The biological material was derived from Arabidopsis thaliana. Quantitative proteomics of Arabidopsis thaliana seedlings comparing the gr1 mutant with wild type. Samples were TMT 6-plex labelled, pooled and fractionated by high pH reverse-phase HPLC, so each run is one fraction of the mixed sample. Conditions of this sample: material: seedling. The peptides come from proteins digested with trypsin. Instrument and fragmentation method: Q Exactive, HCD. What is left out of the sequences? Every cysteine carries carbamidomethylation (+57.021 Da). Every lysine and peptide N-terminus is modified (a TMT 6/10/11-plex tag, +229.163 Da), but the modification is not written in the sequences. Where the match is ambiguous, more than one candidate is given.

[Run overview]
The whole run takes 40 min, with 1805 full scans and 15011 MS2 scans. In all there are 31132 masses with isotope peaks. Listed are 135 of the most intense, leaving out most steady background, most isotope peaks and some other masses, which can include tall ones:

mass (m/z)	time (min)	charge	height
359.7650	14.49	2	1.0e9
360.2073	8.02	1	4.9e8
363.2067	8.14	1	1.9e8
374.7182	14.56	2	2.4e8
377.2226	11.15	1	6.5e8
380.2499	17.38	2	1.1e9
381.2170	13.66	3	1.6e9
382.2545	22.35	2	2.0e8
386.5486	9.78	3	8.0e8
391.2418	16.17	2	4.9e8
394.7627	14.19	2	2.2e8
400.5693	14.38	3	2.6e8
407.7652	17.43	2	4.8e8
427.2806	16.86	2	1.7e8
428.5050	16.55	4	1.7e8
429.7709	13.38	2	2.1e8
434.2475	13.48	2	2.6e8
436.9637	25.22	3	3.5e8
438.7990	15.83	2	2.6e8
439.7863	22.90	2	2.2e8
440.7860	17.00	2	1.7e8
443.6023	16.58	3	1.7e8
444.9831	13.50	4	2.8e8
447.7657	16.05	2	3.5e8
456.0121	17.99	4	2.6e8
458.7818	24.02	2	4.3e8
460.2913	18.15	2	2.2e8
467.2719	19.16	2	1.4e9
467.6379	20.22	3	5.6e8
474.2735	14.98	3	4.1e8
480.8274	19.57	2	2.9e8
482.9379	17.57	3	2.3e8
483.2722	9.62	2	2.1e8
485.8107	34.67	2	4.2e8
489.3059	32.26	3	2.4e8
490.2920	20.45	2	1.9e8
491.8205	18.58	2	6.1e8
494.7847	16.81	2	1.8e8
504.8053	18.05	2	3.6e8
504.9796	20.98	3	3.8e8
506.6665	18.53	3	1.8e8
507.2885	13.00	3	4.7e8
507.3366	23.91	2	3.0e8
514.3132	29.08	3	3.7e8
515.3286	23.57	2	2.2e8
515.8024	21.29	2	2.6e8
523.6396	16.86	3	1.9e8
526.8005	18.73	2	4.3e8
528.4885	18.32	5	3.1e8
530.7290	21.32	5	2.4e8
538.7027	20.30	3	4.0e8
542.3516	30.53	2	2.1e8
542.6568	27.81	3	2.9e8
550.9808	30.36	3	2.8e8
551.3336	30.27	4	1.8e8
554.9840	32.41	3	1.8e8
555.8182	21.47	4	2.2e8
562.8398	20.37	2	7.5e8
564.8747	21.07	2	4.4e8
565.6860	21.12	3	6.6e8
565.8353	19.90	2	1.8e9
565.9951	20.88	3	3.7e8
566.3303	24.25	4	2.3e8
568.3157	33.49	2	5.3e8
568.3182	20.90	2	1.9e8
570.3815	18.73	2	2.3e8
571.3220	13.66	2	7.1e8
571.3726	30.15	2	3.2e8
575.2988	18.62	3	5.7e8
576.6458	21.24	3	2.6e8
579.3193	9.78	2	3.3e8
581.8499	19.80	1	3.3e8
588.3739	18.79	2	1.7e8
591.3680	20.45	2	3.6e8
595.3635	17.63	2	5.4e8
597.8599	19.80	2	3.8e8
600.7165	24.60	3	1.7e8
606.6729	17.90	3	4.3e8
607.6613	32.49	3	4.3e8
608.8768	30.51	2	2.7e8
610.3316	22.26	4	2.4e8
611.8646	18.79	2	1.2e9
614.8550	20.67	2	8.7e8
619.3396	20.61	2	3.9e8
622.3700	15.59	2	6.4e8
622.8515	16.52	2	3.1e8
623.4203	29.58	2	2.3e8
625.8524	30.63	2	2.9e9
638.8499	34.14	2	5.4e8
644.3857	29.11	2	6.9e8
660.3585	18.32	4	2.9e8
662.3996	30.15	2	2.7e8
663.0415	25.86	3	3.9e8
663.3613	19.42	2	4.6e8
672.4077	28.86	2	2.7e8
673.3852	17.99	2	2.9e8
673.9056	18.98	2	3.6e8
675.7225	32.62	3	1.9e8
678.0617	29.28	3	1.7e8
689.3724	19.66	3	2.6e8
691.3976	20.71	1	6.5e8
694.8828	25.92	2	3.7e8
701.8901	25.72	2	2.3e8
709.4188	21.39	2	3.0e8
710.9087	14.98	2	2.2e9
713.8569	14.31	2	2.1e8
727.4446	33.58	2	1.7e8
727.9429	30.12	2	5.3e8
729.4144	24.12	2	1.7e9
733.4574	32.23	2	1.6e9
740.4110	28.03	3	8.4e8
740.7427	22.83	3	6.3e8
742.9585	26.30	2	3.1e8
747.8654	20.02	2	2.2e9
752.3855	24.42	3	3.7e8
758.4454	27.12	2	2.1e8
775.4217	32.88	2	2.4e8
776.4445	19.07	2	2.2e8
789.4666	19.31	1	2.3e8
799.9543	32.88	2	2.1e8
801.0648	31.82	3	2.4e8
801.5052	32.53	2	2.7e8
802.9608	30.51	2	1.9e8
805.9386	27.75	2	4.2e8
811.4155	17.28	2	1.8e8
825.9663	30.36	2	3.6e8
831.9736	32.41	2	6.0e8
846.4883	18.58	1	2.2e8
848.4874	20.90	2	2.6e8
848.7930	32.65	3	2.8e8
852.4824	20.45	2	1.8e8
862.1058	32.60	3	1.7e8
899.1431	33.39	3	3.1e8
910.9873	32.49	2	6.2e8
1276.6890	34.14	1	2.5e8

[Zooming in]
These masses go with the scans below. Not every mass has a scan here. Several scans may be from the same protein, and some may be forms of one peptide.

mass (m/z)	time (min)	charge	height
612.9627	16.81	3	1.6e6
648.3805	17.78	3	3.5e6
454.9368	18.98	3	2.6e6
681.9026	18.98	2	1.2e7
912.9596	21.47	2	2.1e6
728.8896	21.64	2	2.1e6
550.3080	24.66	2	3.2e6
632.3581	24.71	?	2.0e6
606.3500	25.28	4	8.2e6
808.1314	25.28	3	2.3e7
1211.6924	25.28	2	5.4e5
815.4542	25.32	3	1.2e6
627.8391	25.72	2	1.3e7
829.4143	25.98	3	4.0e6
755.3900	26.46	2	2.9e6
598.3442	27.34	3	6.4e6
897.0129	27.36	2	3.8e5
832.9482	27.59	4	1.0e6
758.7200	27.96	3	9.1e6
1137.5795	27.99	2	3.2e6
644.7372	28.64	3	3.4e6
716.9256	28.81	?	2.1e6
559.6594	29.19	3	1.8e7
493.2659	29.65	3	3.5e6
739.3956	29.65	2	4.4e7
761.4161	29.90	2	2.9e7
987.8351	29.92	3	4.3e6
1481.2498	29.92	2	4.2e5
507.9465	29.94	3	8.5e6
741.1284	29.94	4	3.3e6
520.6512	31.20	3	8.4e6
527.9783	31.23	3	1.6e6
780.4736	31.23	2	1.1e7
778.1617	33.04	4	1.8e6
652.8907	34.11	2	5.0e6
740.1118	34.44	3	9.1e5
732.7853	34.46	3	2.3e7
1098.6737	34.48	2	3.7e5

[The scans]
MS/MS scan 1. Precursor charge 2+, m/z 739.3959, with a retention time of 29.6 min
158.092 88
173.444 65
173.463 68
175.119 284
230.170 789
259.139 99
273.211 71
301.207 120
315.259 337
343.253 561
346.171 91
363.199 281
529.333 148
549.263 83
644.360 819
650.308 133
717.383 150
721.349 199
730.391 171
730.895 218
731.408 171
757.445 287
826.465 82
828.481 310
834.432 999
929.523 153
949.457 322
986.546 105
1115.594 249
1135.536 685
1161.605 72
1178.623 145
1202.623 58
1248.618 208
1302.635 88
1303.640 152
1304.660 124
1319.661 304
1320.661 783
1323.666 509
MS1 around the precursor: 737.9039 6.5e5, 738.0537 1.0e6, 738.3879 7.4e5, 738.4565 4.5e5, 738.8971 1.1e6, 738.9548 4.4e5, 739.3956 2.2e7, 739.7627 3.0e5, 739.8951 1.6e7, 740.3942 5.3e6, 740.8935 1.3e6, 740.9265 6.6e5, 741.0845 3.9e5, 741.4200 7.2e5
Sequence: LWDLATGESTR
Estimated probability: 0.99
Protein: Small ribosomal subunit protein RACK1y (RACK1B, Q9C4Z6)
Peak annotations: y(1)-NH3 (158.09); y(1) (175.12); intact tag (230.17); y(2)-NH3 (259.14); a(1) (315.26); b(1) (343.25); y(3)-NH3 (346.17); y(3) (363.20); b(2) (529.33); y(5) (549.26); b(3) (644.36); y(6) (650.31); y(7) (721.35); prec-H2O(2+) (730.39); prec-H2O(2+) isotope (730.90); b(4) (757.45); b(5) (828.48); y(8) (834.43); b(6) (929.52); y(9) (949.46); b(7) (986.55); b(8) (1115.59); y(10) (1135.54); b(9) (1202.62)

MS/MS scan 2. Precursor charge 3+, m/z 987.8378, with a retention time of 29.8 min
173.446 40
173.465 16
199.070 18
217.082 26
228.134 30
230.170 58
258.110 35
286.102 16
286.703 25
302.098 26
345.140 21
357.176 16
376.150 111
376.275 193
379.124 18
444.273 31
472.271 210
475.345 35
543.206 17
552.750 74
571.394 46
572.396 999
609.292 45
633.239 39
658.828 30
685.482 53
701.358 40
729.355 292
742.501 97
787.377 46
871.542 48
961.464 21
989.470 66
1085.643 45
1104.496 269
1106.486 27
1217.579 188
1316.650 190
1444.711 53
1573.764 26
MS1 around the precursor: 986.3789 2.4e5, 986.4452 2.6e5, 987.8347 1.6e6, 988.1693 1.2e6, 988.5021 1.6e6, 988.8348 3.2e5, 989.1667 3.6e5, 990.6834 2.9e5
Sequence: GGQPCPYDIVQESSEVDEGIPVK
Estimated probability: 0.99
Protein: Kunitz trypsin inhibitor 4 (KTI4, Q8RXD5)
Peak annotations: internal ES-H2O (199.07); internal ES (217.08); internal VQ (228.13); intact tag (230.17); internal QE (258.11); y(3)(2+) (286.70); internal DEG (302.10); internal QES (345.14); internal VQE (357.18); internal PYD (376.15); y(1) (376.28); a(3) (444.27); b(3) (472.27); y(2) (475.35); y(3) (572.40); y(4) (685.48); a(5) (701.36); b(5) (729.36); y(5) (742.50); y(6) (871.54); b(7) (989.47); y(8) (1085.64); b(8) (1104.50); b(9) (1217.58); b(10) (1316.65); b(11) (1444.71); b(12) (1573.76)

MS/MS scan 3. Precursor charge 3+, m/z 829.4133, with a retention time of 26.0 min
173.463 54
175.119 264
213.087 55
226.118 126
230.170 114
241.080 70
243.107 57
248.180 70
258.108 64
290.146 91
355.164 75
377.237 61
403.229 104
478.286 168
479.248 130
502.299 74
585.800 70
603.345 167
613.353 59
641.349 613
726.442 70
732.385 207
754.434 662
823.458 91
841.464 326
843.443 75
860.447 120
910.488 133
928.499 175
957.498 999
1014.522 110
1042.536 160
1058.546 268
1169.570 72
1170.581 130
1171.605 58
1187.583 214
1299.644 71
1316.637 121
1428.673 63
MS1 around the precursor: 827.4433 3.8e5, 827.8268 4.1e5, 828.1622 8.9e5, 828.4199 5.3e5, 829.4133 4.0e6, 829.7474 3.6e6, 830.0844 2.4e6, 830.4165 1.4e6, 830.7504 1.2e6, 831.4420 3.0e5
Sequence: FTYISSNQEETPQETVIDR
Estimated probability: 0.99
Protein: MICOS complex subunit MIC60, mitochondrial (MIC60, Q9ASV5)
Peak annotations: y(1) (175.12); internal PQ (226.12); intact tag (230.17); internal NQ (243.11); internal QE (258.11); y(2) (290.15); b(1) (377.24); y(3) (403.23); b(2) (478.29); y(8)(2+) (479.25); y(4) (502.30); y(5) (603.35); a(3) (613.35); b(3) (641.35); a(4) (726.44); y(6) (732.39); b(4) (754.43); b(5)-H2O (823.46); b(5) (841.46); y(7) (860.45); b(6)-H2O (910.49); b(6) (928.50); y(8) (957.50); b(7) (1042.54); y(9) (1058.55); y(10)-H2O (1169.57); b(8) (1170.58); y(10) (1187.58); b(9) (1299.64); y(11) (1316.64); b(10) (1428.67)

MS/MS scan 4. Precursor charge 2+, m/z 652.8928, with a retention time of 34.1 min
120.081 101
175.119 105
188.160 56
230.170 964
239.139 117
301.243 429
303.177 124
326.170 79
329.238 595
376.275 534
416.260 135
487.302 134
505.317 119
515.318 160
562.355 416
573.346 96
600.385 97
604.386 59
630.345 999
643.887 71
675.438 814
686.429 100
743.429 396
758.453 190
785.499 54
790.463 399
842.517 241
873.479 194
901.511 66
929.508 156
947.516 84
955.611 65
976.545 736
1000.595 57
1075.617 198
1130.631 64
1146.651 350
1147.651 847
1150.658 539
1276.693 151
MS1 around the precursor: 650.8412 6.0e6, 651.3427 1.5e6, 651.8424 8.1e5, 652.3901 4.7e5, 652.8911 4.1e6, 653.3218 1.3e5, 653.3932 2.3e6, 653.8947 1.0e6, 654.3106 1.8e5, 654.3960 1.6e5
Sequence: not identified

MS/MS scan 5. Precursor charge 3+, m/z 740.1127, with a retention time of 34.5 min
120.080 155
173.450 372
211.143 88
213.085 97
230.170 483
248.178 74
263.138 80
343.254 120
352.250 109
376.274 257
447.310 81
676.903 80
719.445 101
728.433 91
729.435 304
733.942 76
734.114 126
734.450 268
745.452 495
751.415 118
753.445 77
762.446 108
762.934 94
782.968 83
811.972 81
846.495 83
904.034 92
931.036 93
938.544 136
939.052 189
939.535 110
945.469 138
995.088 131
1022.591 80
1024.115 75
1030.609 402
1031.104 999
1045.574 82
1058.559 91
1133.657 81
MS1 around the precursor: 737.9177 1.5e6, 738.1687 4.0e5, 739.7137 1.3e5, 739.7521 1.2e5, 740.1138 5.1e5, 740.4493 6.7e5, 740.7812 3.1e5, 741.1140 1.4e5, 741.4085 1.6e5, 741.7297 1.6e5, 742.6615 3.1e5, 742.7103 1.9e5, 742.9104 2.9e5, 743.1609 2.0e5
Sequence: LALSDKPFLVMFK plus a sodium ion in place of a proton (+21.982 Da), site not determined
Estimated probability: 0.90
Protein: Kunitz trypsin inhibitor 4 (KTI4, Q8RXD5)
Peak annotations: immonium F (120.08); intact tag (230.17); b(1) (343.25); y(1) (376.27); b(8)(2+) (676.90); prec-H2O(3+) (734.11); y(8)(2+) (734.45); b(5) (751.42); y(4) (753.45); b(10)(2+) (782.97); y(10)(2+) (846.50); y(12)(2+) (938.54); y(12)(2+) isotope (939.05)

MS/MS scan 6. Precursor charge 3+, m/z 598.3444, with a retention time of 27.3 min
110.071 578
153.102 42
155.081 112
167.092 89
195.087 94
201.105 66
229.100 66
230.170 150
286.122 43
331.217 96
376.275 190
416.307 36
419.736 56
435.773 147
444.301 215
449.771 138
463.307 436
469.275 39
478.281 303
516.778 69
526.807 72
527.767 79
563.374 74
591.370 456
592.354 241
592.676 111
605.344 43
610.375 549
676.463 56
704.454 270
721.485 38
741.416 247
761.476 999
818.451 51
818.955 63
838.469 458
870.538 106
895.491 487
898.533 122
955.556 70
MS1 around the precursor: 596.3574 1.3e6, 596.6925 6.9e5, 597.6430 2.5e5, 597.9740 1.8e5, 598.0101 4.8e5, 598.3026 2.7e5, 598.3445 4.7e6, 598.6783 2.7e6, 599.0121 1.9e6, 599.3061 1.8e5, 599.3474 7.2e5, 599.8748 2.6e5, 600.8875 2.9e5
Sequence: TIFIGHGPMFSK
Estimated probability: 0.99
Protein: Alkaline-phosphatase-like family protein (At4g29680, Q9SU83)
Peak annotations: immonium H (110.07); internal GP (155.08); internal GH-CO (167.09); internal GH (195.09); internal PM-CO (201.11); internal PM (229.10); intact tag (230.17); internal GPM (286.12); b(1) (331.22); y(1) (376.28); a(2) (416.31); y(5)(2+) (419.74); b(2) (444.30); b(6)(2+) (449.77); y(2) (463.31); b(7)-H2O(2+) (469.28); b(7)(2+) (478.28); y(7)(2+) (516.78); b(8)(2+) (526.81); a(3) (563.37); b(3) (591.37); y(3) (610.38); a(4) (676.46); b(4) (704.45); y(4) (741.42); b(5) (761.48); y(5) (838.47); a(6) (870.54); y(6) (895.49); b(6) (898.53); b(7) (955.56)

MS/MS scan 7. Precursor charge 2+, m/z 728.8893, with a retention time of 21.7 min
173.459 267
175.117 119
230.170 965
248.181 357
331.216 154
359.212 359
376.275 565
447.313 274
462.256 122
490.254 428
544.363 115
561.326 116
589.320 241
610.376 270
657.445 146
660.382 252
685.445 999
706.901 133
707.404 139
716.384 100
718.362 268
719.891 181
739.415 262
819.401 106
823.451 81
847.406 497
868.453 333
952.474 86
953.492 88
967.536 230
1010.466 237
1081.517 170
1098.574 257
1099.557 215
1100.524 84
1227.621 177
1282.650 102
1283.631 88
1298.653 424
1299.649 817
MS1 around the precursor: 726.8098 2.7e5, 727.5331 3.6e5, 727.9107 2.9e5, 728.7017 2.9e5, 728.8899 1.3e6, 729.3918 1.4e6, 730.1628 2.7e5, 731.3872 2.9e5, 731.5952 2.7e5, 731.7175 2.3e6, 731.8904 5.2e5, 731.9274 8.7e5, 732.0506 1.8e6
Sequence: EMVEEYAK
Estimated probability: 0.99
Protein: Serine hydroxymethyltransferase 2, mitochondrial (SHM2, Q94C74)
Peak annotations: intact tag (230.17); a(1) (331.22); b(1) (359.21); y(1) (376.28); y(2) (447.31); a(2) (462.26); b(2) (490.25); a(3) (561.33); b(3) (589.32); y(3) (610.38); b(4) (718.36); prec-H2O(2+) (719.89); y(4) (739.42); b(5) (847.41); y(5) (868.45); y(6) (967.54); b(6) (1010.47); b(7) (1081.52); y(7) (1098.57)

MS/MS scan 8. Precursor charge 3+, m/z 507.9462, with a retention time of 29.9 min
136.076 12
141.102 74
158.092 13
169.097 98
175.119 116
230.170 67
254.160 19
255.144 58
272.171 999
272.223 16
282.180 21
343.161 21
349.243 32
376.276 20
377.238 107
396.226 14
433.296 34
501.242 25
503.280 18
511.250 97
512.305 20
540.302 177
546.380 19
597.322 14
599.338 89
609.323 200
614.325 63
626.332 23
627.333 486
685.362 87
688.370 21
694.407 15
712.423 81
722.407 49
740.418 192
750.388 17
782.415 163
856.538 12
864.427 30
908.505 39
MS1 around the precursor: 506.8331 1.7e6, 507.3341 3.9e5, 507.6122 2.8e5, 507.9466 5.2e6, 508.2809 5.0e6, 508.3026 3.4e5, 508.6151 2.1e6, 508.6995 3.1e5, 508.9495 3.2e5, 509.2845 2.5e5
Sequence: FYSLPALNDPR
Estimated probability: 0.99
Protein: Aconitate hydratase 3, mitochondrial (ACO3, Q9SIB9)
Peak annotations: immonium Y (136.08); internal PA-CO (141.10); y(1)-NH3 (158.09); internal PA (169.10); y(1) (175.12); intact tag (230.17); y(2)-H2O (254.16); y(2)-NH3 (255.14); y(2) (272.17); internal LPA (282.18); internal LND (343.16); a(1) (349.24); b(1) (377.24); internal PALN (396.23); y(4) (501.24); internal PALND (511.25); a(2) (512.31); b(2) (540.30); a(3) (599.34); b(3)-H2O (609.32); y(5) (614.33); b(3) (627.33); y(6) (685.36); a(4) (712.42); b(4)-H2O (722.41); b(4) (740.42); y(7) (782.42); b(6) (908.51)

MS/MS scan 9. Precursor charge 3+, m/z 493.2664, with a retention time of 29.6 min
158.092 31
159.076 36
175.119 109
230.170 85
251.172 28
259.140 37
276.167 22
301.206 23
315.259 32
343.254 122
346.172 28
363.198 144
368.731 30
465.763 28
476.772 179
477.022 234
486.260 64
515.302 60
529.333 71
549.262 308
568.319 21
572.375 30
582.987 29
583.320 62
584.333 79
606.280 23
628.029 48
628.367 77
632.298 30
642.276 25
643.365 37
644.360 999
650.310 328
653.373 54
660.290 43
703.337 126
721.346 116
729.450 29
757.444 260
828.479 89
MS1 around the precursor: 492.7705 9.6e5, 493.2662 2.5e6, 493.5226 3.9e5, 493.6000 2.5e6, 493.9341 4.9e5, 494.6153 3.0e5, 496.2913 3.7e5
The same neutral mass as scan 1, in a different charge state and at about the same time. The peaks in common include that scan's b(3), b(4), b(5), y(1), y(3), y(5), y(6) and y(7).
Sequence: LWDLATGESTR
Estimated probability: 0.99
Protein: Small ribosomal subunit protein RACK1y (RACK1B, Q9C4Z6)
Peak annotations: y(1)-NH3 (158.09); internal TG (159.08); y(1) (175.12); intact tag (230.17); y(2)-NH3 (259.14); y(2) (276.17); a(1) (315.26); b(1) (343.25); y(3)-NH3 (346.17); y(3) (363.20); b(2) (529.33); y(5) (549.26); y(6)-H2O (632.30); b(3) (644.36); y(6) (650.31); y(7)-H2O (703.34); y(7) (721.35); a(4) (729.45); b(4) (757.44); b(5) (828.48)

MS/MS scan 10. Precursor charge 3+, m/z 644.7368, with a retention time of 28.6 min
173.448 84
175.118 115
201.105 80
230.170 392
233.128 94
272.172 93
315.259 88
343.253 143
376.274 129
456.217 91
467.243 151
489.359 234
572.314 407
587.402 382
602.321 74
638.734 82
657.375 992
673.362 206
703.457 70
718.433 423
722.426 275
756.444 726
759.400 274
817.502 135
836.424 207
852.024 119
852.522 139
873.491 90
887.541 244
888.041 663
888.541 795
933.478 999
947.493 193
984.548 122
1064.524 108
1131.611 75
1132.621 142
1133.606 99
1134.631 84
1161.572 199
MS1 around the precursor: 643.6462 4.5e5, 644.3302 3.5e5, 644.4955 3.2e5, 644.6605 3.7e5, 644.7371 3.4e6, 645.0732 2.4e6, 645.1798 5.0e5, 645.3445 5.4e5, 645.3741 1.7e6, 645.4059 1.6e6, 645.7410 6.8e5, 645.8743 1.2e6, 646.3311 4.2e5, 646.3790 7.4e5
Sequence: SVVEDLKVDLK
Estimated probability: 0.90
Protein: Small ribosomal subunit protein RACK1y (RACK1B, Q9C4Z6) (or a close relative)
Peak annotations: intact tag (230.17); y(1) (376.27); y(2) (489.36); y(6)(2+) (587.40); prec-H2O(3+) (638.73); y(4) (703.46); b(9)(2+) (722.43); b(5) (759.40)
Apparently also in the isolation window: ILFDVPNSR/2 at m/z 645.37, with y(1) (175.12); y(5) (572.31); b(4) (718.43); b(5) (817.50); y(8) (947.49)

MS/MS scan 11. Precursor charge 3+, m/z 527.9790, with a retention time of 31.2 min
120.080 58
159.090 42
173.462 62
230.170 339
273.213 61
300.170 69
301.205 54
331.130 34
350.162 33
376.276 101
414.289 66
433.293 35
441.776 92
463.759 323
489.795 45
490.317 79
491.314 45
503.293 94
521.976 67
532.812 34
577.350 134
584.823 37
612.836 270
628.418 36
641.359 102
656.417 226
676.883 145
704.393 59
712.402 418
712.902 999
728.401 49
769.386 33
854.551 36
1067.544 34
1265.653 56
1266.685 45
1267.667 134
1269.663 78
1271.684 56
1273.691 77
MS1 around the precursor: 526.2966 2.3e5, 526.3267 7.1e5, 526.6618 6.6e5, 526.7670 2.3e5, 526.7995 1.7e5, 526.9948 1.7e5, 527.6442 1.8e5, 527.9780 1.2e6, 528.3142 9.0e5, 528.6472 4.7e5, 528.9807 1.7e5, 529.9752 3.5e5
Sequence: ALLEVVESGGK with a sodium ion in place of a proton (+21.982 Da) (unlocalised)
Estimated probability: 0.90
Protein: Proteasome subunit alpha type-7-A (PAD1, P30186) (or a close relative)
Peak annotations: intact tag (230.17); a(1) (273.21); b(1) (301.21); y(1) (376.28); b(2) (414.29); y(2) (433.29); y(7)(2+) (463.76); y(3) (490.32); prec-H2O(3+) (521.98); y(4) (577.35); y(9)(2+) (584.82); a(4) (628.42); y(10)(2+) (641.36); b(4) (656.42); b(6) (854.55)

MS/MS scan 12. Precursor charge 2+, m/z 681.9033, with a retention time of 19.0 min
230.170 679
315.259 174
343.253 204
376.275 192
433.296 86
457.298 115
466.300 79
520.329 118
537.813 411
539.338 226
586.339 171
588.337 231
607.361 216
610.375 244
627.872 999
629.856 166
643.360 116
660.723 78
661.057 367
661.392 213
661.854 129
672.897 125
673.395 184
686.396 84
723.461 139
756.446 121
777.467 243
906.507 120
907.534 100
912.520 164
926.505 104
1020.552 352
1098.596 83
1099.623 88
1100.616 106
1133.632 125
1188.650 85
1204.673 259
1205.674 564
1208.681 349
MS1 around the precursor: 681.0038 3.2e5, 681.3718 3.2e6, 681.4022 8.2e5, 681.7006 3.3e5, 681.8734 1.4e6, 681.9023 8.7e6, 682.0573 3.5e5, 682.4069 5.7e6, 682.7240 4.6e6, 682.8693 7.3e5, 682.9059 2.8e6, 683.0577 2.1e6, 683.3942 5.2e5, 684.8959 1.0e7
Sequence: INEGLSSGK
Estimated probability: 0.99
Protein: Alkaline-phosphatase-like family protein (At4g29680, Q9SU83)
Peak annotations: intact tag (230.17); a(1) (315.26); b(1) (343.25); y(1) (376.28); y(2) (433.30); b(2) (457.30); y(3) (520.33); b(3) (586.34); y(4) (607.36); b(4) (643.36); prec-H2O(2+) (672.90); prec-NH3(2+) (673.40); b(5) (756.45); y(6) (777.47); y(7) (906.51); y(8) (1020.55)

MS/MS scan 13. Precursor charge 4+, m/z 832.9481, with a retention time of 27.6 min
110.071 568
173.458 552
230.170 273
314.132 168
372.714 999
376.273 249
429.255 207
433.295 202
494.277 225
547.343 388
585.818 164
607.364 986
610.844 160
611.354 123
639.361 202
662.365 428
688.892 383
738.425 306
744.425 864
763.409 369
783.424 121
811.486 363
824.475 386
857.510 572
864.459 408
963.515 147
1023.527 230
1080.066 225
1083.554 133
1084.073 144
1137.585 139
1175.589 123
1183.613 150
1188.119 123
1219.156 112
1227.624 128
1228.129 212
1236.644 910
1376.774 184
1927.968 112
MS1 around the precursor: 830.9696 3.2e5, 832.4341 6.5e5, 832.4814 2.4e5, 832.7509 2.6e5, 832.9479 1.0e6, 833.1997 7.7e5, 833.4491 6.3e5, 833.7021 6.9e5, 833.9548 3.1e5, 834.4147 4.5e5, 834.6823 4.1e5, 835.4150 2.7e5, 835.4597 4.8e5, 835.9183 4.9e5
Sequence: YTIHLPTDISEIRPGQDVTVTTDNGK
Estimated probability: 0.99
Protein: Aconitate hydratase 3, mitochondrial (ACO3, Q9SIB9)
Peak annotations: immonium H (110.07); intact tag (230.17); internal PTD (314.13); b(4)(2+) (372.71); y(1) (376.27); b(5)(2+) (429.26); y(2) (433.30); b(2) (494.28); y(3) (547.34); b(8)(2+) (585.82); b(3) (607.36); y(4) (662.37); b(4) (744.43); y(5) (763.41); b(5) (857.51); y(6) (864.46); y(7) (963.52); y(17)(2+) (1023.53); y(18)(2+) (1080.07); b(17)(2+) (1083.55); y(19)(2+) (1137.59); b(19)(2+) (1183.61); y(20)(2+) (1188.12); y(21)-H2O(2+) (1227.62); y(21)-NH3(2+) (1228.13); y(21)(2+) (1236.64)

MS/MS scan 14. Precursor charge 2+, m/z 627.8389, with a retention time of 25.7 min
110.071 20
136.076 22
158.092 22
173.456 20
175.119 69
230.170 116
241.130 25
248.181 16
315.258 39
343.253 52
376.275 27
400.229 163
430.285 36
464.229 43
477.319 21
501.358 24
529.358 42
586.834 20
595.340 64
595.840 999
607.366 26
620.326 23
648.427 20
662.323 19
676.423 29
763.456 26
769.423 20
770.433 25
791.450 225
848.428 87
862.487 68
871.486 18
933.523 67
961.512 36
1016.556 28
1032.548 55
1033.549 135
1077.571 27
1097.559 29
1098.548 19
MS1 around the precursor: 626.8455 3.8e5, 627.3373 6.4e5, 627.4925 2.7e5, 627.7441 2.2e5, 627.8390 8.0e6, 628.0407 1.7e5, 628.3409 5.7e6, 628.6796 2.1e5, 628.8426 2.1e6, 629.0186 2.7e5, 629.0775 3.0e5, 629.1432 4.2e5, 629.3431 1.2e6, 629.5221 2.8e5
Sequence: LSVFDAAM[Oxidation]R
Estimated probability: 0.99
Protein: Aconitate hydratase 3, mitochondrial (ACO3, Q9SIB9)
Peak annotations: y(1)-NH3 (158.09); y(1) (175.12); intact tag (230.17); a(1) (315.26); b(1) (343.25); y(4)-CH4SO (400.23); b(2) (430.29); y(4) (464.23); a(3) (501.36); b(3) (529.36); prec-CH4SO(2+) (595.84); a(4) (648.43); y(6)-CH4SO (662.32); b(4) (676.42); a(5) (763.46); b(5) (791.45); y(8)-CH4SO (848.43); b(6) (862.49); b(7) (933.52); b(8)-CH4SO (1016.56)

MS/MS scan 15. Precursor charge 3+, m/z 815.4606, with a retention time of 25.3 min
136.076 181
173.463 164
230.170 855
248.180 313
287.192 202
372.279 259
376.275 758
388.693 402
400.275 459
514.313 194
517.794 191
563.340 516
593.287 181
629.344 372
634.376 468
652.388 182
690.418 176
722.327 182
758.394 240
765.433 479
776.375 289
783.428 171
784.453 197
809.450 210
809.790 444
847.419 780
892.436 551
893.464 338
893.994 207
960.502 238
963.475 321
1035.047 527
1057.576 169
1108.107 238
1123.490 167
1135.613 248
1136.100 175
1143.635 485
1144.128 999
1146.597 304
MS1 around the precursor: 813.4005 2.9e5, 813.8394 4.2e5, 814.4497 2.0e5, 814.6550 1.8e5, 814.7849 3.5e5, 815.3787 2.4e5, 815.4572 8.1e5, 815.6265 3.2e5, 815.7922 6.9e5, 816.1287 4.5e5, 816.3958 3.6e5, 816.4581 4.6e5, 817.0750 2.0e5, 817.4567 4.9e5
Sequence: unassigned

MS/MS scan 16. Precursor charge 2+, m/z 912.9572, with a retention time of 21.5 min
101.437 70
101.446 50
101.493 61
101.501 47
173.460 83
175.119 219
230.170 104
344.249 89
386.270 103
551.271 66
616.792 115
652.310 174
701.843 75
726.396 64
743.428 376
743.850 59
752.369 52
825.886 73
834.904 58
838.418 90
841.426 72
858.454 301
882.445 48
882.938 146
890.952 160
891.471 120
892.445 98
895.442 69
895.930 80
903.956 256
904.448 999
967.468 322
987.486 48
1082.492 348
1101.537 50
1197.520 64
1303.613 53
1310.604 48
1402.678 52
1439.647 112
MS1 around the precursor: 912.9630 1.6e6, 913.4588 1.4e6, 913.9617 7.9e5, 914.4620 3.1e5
Sequence: REIDDENMAVTFR
Estimated probability: 0.99
Protein: MLP-like protein 328 (MLP328, Q9ZVF3)
Peak annotations: y(1) (175.12); intact tag (230.17); b(1) (386.27); b(7)(2+) (551.27); b(8)(2+) (616.79); b(9)(2+) (652.31); b(10)(2+) (701.84); b(4)-NH3 (726.40); b(4) (743.43); b(11)-NH3(2+) (743.85); b(11)(2+) (752.37); y(7) (838.42); b(5)-NH3 (841.43); b(5) (858.45); prec-H2O(2+) (903.96); prec-NH3(2+) (904.45); y(8) (967.47); b(6) (987.49); y(9) (1082.49); b(7) (1101.54); y(10) (1197.52); b(9) (1303.61); y(11) (1310.60); b(10) (1402.68); y(12) (1439.65)

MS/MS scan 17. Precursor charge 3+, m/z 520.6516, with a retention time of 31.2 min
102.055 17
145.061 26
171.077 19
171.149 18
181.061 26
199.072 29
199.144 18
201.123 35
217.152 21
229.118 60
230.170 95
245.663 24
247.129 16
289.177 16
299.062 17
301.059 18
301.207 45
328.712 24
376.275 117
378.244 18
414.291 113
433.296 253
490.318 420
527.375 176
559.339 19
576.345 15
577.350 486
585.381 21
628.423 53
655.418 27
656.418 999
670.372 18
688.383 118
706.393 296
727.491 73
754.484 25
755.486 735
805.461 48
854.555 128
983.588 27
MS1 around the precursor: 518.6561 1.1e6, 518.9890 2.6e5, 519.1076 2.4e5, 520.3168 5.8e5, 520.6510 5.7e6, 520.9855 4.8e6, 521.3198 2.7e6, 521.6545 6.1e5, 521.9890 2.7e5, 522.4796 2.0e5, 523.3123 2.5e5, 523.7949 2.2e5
Compared with scan 11, this peptide measures about 21.98 Da lighter. Shared peaks include scan 11's b(1), b(2), b(4), b(6), y(1), y(2), y(3) and y(4).
Sequence: ALLEVVESGGK
Estimated probability: 0.99
Protein: Proteasome subunit alpha type-7-A (PAD1, P30186) (or a close relative)
Peak annotations: immonium E (102.06); internal SG (145.06); internal VV-CO (171.15); internal VV (199.14); internal EV-CO (201.12); y(2)(2+) (217.15); internal EV (229.12); intact tag (230.17); y(3)(2+) (245.66); y(4)(2+) (289.18); b(1) (301.21); y(1) (376.28); b(2) (414.29); y(2) (433.30); y(3) (490.32); b(3) (527.38); y(4)-H2O (559.34); y(4) (577.35); a(4) (628.42); b(4) (656.42); y(5)-H2O (688.38); y(5) (706.39); a(5) (727.49); b(5) (755.49); y(6) (805.46); b(6) (854.56); b(7) (983.59)

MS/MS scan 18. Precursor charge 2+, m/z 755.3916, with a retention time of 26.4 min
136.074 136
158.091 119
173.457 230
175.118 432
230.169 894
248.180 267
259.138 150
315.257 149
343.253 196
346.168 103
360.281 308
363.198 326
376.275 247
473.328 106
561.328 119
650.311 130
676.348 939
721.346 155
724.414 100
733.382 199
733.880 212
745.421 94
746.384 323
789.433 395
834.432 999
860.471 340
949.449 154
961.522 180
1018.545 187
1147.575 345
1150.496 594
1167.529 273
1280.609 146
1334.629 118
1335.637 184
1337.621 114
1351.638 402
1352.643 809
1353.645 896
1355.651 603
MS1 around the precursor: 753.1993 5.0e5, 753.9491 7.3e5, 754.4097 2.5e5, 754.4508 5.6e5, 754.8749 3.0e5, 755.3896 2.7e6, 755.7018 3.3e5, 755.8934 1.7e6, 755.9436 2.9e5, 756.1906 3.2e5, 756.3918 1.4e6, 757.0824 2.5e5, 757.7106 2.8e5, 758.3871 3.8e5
Compared with scan 9, the neutral mass is about 31.99 Da heavier. Recurring here: that scan's b(1), y(1), y(3), y(6) and y(7). Shifted by that mass: that scan's b(2) to 561.33, b(3) to 676.35, b(4) to 789.43, b(5) to 860.47.
Sequence: LW[Dioxidation]DLATGESTR
Estimated probability: 0.90
Protein: Small ribosomal subunit protein RACK1y (RACK1B, Q9C4Z6)
Peak annotations: y(1)-NH3 (158.09); y(1) (175.12); intact tag (230.17); y(2)-NH3 (259.14); a(1) (315.26); b(1) (343.25); y(3)-NH3 (346.17); y(3) (363.20); b(2) (561.33); y(6) (650.31); b(3) (676.35); y(7) (721.35); prec-H2O(2+) (746.38); b(4) (789.43); y(8) (834.43); b(5) (860.47); y(9) (949.45); b(6) (961.52); b(7) (1018.55); b(8) (1147.58); y(10)-NH3 (1150.50); y(10) (1167.53); b(10) (1335.64)

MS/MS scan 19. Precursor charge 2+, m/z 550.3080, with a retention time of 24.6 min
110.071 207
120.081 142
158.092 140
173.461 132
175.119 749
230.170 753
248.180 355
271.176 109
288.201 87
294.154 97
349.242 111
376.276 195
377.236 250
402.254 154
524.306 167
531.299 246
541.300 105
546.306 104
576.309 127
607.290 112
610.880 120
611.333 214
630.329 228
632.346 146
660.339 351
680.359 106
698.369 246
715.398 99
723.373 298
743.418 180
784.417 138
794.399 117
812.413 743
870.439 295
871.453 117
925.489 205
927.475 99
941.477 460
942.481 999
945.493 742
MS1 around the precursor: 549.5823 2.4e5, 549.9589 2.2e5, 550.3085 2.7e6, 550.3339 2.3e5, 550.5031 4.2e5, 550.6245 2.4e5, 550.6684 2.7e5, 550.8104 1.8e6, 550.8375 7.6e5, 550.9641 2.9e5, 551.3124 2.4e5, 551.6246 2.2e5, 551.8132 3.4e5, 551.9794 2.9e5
Sequence: FFSSNIR
Estimated probability: 0.99
Protein: La-related protein 1A (LARP1A, Q940X9)
Peak annotations: immonium F (120.08); y(1)-NH3 (158.09); y(1) (175.12); intact tag (230.17); y(2)-NH3 (271.18); y(2) (288.20); a(1) (349.24); b(1) (377.24); b(2) (524.31); prec-H2O(2+) (541.30); y(5) (576.31); b(3) (611.33); b(4)-H2O (680.36); b(4) (698.37); y(6) (723.37); a(5) (784.42); b(5)-H2O (794.40); b(5) (812.41); b(6) (925.49)

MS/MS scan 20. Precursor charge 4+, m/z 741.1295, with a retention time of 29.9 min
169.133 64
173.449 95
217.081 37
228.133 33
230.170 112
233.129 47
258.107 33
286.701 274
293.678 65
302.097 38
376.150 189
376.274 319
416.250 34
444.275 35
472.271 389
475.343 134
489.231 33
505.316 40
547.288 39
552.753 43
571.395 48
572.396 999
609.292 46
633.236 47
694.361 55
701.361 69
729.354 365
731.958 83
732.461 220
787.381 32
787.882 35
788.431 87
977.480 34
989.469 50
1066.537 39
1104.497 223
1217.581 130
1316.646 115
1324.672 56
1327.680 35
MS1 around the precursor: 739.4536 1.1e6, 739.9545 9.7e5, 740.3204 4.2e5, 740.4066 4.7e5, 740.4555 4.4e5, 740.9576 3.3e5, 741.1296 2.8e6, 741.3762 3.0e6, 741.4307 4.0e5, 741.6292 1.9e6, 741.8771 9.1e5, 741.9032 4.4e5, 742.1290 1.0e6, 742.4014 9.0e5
Same neutral mass as scan 2, at another charge and at about the same time. The peaks in common include that scan's b(7), b(8), b(9), b(10), y(1), y(2), y(3) and y(3)(2+).
Sequence: GGQPCPYDIVQESSEVDEGIPVK
Estimated probability: 0.90
Protein: Kunitz trypsin inhibitor 4 (KTI4, Q8RXD5)
Peak annotations: internal ES (217.08); internal VQ (228.13); intact tag (230.17); internal QE (258.11); y(3)(2+) (286.70); internal DEG (302.10); internal PYD (376.15); y(1) (376.27); a(3) (444.28); b(3) (472.27); y(2) (475.34); internal PYDI (489.23); y(3) (572.40); internal PCPYD (633.24); a(5) (701.36); b(5) (729.35); b(7) (989.47); b(8) (1104.50); b(9) (1217.58); b(10) (1316.65)

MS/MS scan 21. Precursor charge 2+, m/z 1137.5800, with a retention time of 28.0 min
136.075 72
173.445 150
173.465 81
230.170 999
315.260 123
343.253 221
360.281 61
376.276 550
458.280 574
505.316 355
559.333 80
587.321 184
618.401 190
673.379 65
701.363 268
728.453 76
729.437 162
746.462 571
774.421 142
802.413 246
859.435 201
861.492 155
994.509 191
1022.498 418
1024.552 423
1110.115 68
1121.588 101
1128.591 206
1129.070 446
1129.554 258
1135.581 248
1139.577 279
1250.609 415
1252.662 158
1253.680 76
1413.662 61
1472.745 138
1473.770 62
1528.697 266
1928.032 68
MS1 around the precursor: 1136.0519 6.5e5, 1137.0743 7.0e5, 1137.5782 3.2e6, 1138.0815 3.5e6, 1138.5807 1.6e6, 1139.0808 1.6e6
Sequence: LDENTGYIDYDQLEK
Estimated probability: 0.99
Protein: Serine hydroxymethyltransferase 2, mitochondrial (SHM2, Q94C74)
Peak annotations: immonium Y (136.08); intact tag (230.17); a(1) (315.26); b(1) (343.25); y(1) (376.28); b(2) (458.28); y(2) (505.32); a(3) (559.33); b(3) (587.32); y(3) (618.40); b(4) (701.36); y(4)-H2O (728.45); y(4)-NH3 (729.44); y(4) (746.46); a(5) (774.42); b(5) (802.41); b(6) (859.44); y(5) (861.49); a(7) (994.51); b(7) (1022.50); y(6) (1024.55); prec-NH3(2+) (1129.07); b(8) (1135.58); y(7) (1139.58); b(9) (1250.61); y(8) (1252.66); b(10) (1413.66); y(10) (1472.75); b(11) (1528.70)

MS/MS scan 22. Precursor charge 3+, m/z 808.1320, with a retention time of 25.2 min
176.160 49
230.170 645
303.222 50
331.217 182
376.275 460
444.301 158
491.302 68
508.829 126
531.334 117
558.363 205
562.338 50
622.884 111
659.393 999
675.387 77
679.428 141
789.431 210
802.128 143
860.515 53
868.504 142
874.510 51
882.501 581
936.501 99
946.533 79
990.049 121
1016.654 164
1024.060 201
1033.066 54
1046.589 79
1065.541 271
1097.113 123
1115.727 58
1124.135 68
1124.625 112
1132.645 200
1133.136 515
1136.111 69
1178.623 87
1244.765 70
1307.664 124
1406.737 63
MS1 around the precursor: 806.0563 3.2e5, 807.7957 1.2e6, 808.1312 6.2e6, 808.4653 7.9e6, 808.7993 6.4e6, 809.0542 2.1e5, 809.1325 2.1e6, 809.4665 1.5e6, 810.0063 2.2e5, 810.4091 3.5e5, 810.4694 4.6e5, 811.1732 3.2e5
Sequence: TLSGSNFEIEVKPADK
Estimated probability: 0.99
Protein: Ubiquitin receptor RAD23d (RAD23D, Q84L30)
Peak annotations: intact tag (230.17); a(1) (303.22); b(1) (331.22); y(1) (376.28); b(2) (444.30); y(2) (491.30); y(5)(2+) (508.83); b(3) (531.33); y(6)(2+) (558.36); y(3) (562.34); y(7)(2+) (622.88); y(4) (659.39); b(5) (675.39); y(8)(2+) (679.43); b(6) (789.43); prec-H2O(3+) (802.13); y(11)(2+) (874.51); b(12)(2+) (882.50); b(7) (936.50); y(13)(2+) (946.53); y(14)(2+) (990.05); y(5) (1016.65); b(15)(2+) (1024.06); y(15)(2+) (1046.59); b(8) (1065.54); y(6) (1115.73); b(9) (1178.62); y(7) (1244.77); b(10) (1307.66); b(11) (1406.74)

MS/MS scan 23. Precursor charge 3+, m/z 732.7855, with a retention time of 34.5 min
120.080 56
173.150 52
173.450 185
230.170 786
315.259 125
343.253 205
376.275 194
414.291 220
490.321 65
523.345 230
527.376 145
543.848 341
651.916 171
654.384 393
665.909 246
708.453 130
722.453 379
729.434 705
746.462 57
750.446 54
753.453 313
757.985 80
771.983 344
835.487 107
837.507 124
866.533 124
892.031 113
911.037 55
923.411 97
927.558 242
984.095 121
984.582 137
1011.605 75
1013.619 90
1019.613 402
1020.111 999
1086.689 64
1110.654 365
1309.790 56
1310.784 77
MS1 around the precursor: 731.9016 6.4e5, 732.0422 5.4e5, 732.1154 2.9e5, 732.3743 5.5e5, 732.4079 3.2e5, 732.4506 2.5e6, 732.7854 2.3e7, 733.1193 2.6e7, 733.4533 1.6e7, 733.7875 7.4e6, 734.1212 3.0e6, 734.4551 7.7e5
Relative to scan 5, the neutral mass is about 21.98 Da lighter. Shared peaks include scan 5's b(1), y(1) and y(4). Shifted by that mass, divided by the ion's charge: that scan's b(5) to 729.43, b(8)(2+) to 665.91, b(10)(2+) to 771.98, y(10)(2+) to 835.49, y(12)(2+) to 927.56.
Sequence: LALSDKPFLVMFK
Estimated probability: 0.99
Protein: Kunitz trypsin inhibitor 4 (KTI4, Q8RXD5)
Peak annotations: immonium F (120.08); intact tag (230.17); a(1) (315.26); b(1) (343.25); y(1) (376.28); b(2) (414.29); y(2) (523.35); b(3) (527.38); b(6)(2+) (543.85); y(3) (654.38); b(8)(2+) (665.91); b(9)(2+) (722.45); b(5) (729.43); y(4) (753.45); b(10)(2+) (771.98); y(10)(2+) (835.49); b(11)(2+) (837.51); y(5) (866.53); y(11)(2+) (892.03); b(12)(2+) (911.04); y(12)(2+) (927.56); y(6) (1013.62); b(6) (1086.69); y(7) (1110.65)

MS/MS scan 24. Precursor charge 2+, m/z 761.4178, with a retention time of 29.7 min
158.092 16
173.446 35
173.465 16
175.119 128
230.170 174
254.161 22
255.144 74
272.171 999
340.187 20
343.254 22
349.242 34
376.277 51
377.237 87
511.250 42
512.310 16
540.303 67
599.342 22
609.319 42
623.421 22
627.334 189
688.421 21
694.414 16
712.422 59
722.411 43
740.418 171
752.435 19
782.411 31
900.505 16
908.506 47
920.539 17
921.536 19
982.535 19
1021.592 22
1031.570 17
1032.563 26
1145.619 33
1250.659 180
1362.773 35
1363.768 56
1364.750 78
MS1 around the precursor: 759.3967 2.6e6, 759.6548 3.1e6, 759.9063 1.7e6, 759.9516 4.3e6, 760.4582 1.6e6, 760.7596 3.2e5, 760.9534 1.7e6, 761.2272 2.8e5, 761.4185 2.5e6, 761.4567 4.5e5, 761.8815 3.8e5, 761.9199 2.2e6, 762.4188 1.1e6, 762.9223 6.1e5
The same neutral mass as scan 8, in a different charge state and at about the same time. Shared peaks include scan 8's b(1), b(2), b(3), b(4), b(6), y(1), y(2) and y(7).
Sequence: FYSLPALNDPR
Estimated probability: 0.99
Protein: Aconitate hydratase 3, mitochondrial (ACO3, Q9SIB9)
Peak annotations: y(1)-NH3 (158.09); y(1) (175.12); intact tag (230.17); y(2)-H2O (254.16); y(2)-NH3 (255.14); y(2) (272.17); a(1) (349.24); b(1) (377.24); internal PALND (511.25); a(2) (512.31); b(2) (540.30); a(3) (599.34); b(3)-H2O (609.32); b(3) (627.33); a(4) (712.42); b(4)-H2O (722.41); b(4) (740.42); y(7) (782.41); b(6) (908.51); y(9) (982.54); b(7) (1021.59); b(9) (1250.66)

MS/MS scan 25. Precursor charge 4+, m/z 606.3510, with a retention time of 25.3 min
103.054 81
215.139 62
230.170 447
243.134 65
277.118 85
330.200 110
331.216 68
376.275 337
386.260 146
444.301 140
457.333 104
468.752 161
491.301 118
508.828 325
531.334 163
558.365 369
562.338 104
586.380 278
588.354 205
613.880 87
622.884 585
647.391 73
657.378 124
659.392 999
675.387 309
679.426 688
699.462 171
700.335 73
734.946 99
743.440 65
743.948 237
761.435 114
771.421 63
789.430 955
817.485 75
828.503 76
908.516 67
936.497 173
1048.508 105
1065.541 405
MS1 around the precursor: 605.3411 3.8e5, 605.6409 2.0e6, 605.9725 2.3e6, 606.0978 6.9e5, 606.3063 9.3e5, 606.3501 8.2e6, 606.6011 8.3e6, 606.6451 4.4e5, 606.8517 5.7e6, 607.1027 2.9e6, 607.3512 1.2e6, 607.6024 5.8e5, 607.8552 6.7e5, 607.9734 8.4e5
The same neutral mass as scan 22, in a different charge state and at about the same time. Recurring here: that scan's y(1), y(2), y(3), y(4), y(5)(2+), y(6)(2+), y(7)(2+) and y(8)(2+).
Sequence: TLSGSNFEIEVKPADK
Estimated probability: 0.99
Protein: Ubiquitin receptor RAD23d (RAD23D, Q84L30)
Peak annotations: internal EI-CO (215.14); intact tag (230.17); internal EI (243.13); internal FE (277.12); y(4)(2+) (330.20); b(1) (331.22); y(1) (376.28); b(2) (444.30); internal VK (457.33); y(2) (491.30); y(5)(2+) (508.83); b(3) (531.33); y(6)(2+) (558.37); y(3) (562.34); internal EVK (586.38); b(4) (588.35); y(7)-H2O(2+) (613.88); y(7)(2+) (622.88); a(5) (647.39); b(5)-H2O (657.38); y(4) (659.39); b(5) (675.39); y(8)(2+) (679.43); internal IEVK (699.46); y(9)-H2O(2+) (734.95); y(9)(2+) (743.95); a(6) (761.44); b(6)-H2O (771.42); b(6) (789.43); y(10)(2+) (817.49); b(7) (936.50); b(8)-NH3 (1048.51); b(8) (1065.54)

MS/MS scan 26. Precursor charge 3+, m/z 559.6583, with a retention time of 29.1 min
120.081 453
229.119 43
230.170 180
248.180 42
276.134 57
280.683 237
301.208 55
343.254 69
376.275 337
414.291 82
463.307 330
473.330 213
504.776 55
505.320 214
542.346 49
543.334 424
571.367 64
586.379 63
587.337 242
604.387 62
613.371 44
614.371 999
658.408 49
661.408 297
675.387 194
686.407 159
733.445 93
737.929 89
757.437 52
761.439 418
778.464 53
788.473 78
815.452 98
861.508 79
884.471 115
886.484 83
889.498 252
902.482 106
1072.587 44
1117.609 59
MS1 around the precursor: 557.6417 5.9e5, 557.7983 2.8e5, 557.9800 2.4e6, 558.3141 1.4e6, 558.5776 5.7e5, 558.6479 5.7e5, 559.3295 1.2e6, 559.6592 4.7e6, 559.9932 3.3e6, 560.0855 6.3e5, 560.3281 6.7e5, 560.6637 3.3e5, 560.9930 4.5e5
Sequence: ALEAFQLDPSK
Estimated probability: 0.99
Protein: Serine hydroxymethyltransferase 2, mitochondrial (SHM2, Q94C74)
Peak annotations: immonium F (120.08); internal LD (229.12); intact tag (230.17); internal FQ (276.13); y(3)(2+) (280.68); b(1) (301.21); y(1) (376.28); b(2) (414.29); y(2) (463.31); y(3)-H2O (542.35); b(3) (543.33); a(4) (586.38); b(4) (614.37); y(4) (675.39); a(5) (733.45); b(5) (761.44); y(5) (788.47); a(6) (861.51); b(6) (889.50); b(8) (1117.61)

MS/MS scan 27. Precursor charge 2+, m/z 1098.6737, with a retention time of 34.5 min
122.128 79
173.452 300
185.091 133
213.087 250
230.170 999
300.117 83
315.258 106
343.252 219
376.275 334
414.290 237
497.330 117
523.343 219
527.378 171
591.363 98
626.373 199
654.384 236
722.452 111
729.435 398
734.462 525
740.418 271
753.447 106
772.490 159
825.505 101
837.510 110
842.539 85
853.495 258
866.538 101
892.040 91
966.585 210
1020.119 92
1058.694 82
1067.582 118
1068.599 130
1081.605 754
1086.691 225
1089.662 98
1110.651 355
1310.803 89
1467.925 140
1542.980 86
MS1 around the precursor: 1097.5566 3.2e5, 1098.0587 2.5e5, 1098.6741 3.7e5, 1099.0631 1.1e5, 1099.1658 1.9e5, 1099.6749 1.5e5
The same neutral mass as scan 23, in a different charge state and at about the same time. The peaks in common include that scan's b(11)(2+), y(1), y(2), y(3), y(4), y(5), y(7) and y(11)(2+).
Sequence: LALSDKPFLVMFK
Estimated probability: 0.99
Protein: Kunitz trypsin inhibitor 4 (KTI4, Q8RXD5)
Peak annotations: intact tag (230.17); a(1) (315.26); b(1) (343.25); y(1) (376.28); b(2) (414.29); y(2) (523.34); b(3) (527.38); y(3) (654.38); b(9)(2+) (722.45); b(5) (729.44); y(8)(2+) (734.46); y(4) (753.45); b(11)(2+) (837.51); y(5) (866.54); y(11)(2+) (892.04); a(6) (1058.69); b(6) (1086.69); prec-H2O(2+) (1089.66); y(7) (1110.65); y(8) (1467.93); b(10) (1542.98)

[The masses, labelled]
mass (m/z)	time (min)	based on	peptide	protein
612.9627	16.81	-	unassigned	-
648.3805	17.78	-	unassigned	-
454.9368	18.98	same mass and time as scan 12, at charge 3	INEGLSSGK	Alkaline-phosphatase-like family protein (Q9SU83)
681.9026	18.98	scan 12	INEGLSSGK	Alkaline-phosphatase-like family protein (Q9SU83)
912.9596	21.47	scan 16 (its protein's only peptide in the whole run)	REIDDENMAVTFR	MLP328 (rests on one peptide)
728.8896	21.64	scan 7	EMVEEYAK	SHM2
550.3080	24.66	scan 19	FFSSNIR	LARP1A
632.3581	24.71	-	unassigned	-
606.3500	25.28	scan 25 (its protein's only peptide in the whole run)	TLSGSNFEIEVKPADK	RAD23D (rests on one peptide)
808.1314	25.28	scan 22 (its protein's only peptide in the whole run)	TLSGSNFEIEVKPADK	RAD23D (rests on one peptide)
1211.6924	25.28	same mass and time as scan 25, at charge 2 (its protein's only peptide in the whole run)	TLSGSNFEIEVKPADK	RAD23D (rests on one peptide)
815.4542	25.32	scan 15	unassigned	-
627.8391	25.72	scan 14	LSVFDAAM[Oxidation]R	ACO3
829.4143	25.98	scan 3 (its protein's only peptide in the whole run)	FTYISSNQEETPQETVIDR	MIC60 (rests on one peptide)
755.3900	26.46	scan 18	LW[Dioxidation]DLATGESTR	RACK1B
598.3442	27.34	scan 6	TIFIGHGPMFSK	Alkaline-phosphatase-like family protein (Q9SU83)
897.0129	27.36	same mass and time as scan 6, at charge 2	TIFIGHGPMFSK	Alkaline-phosphatase-like family protein (Q9SU83)
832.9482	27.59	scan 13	YTIHLPTDISEIRPGQDVTVTTDNGK	ACO3
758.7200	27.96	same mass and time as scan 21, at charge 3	LDENTGYIDYDQLEK	SHM2
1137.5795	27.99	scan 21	LDENTGYIDYDQLEK	SHM2
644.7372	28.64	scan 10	SVVEDLKVDLK	RACK1B (or a close relative)
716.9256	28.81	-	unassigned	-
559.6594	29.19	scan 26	ALEAFQLDPSK	SHM2
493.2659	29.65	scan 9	LWDLATGESTR	RACK1B
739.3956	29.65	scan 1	LWDLATGESTR	RACK1B
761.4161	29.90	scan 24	FYSLPALNDPR	ACO3
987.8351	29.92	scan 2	GGQPCPYDIVQESSEVDEGIPVK	KTI4
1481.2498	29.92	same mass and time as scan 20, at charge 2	GGQPCPYDIVQESSEVDEGIPVK	KTI4
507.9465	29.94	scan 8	FYSLPALNDPR	ACO3
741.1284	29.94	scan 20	GGQPCPYDIVQESSEVDEGIPVK	KTI4
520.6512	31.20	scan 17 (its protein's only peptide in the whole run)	ALLEVVESGGK	PAD1 (or a close relative) (rests on one peptide)
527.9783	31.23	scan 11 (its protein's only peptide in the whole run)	ALLEVVESGGK with a sodium ion in place of a proton (+21.982 Da); the site is not settled	PAD1 (or a close relative) (rests on one peptide)
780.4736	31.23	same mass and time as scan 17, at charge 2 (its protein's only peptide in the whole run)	ALLEVVESGGK	PAD1 (or a close relative) (rests on one peptide)
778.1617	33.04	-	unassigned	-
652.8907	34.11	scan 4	unassigned	-
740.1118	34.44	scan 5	LALSDKPFLVMFK with a sodium ion in place of a proton (+21.982 Da); the site is not settled	KTI4
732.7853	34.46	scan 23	LALSDKPFLVMFK	KTI4
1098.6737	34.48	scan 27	LALSDKPFLVMFK	KTI4

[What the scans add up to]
- Scans 1, 9, 10 and 18: 2 peptides of Small ribosomal subunit protein RACK1y (RACK1B, Q9C4Z6). These scans cover residues 89-99 and 266-276 of its 326 residues. 1 of the peptides could also come from a close relative.
- Scans 2, 5, 20, 23 and 27: 2 peptides of Kunitz trypsin inhibitor 4 (KTI4, Q8RXD5). These scans cover residues 62-84 and 191-203 of its 215 residues.
- Scans 6 and 12: 2 peptides of Alkaline-phosphatase-like family protein (At4g29680, Q9SU83). These scans cover residues 370-378 and 443-454 of its 496 residues.
- Scans 7, 21 and 26: 3 peptides of Serine hydroxymethyltransferase 2, mitochondrial (SHM2, Q94C74). These scans cover residues 129-139, 203-217 and 494-501 of its 517 residues.
- Scans 8, 13, 14 and 24: 3 peptides of Aconitate hydratase 3, mitochondrial (ACO3, Q9SIB9). These scans cover residues 117-127, 847-855 and 932-957 of its 990 residues.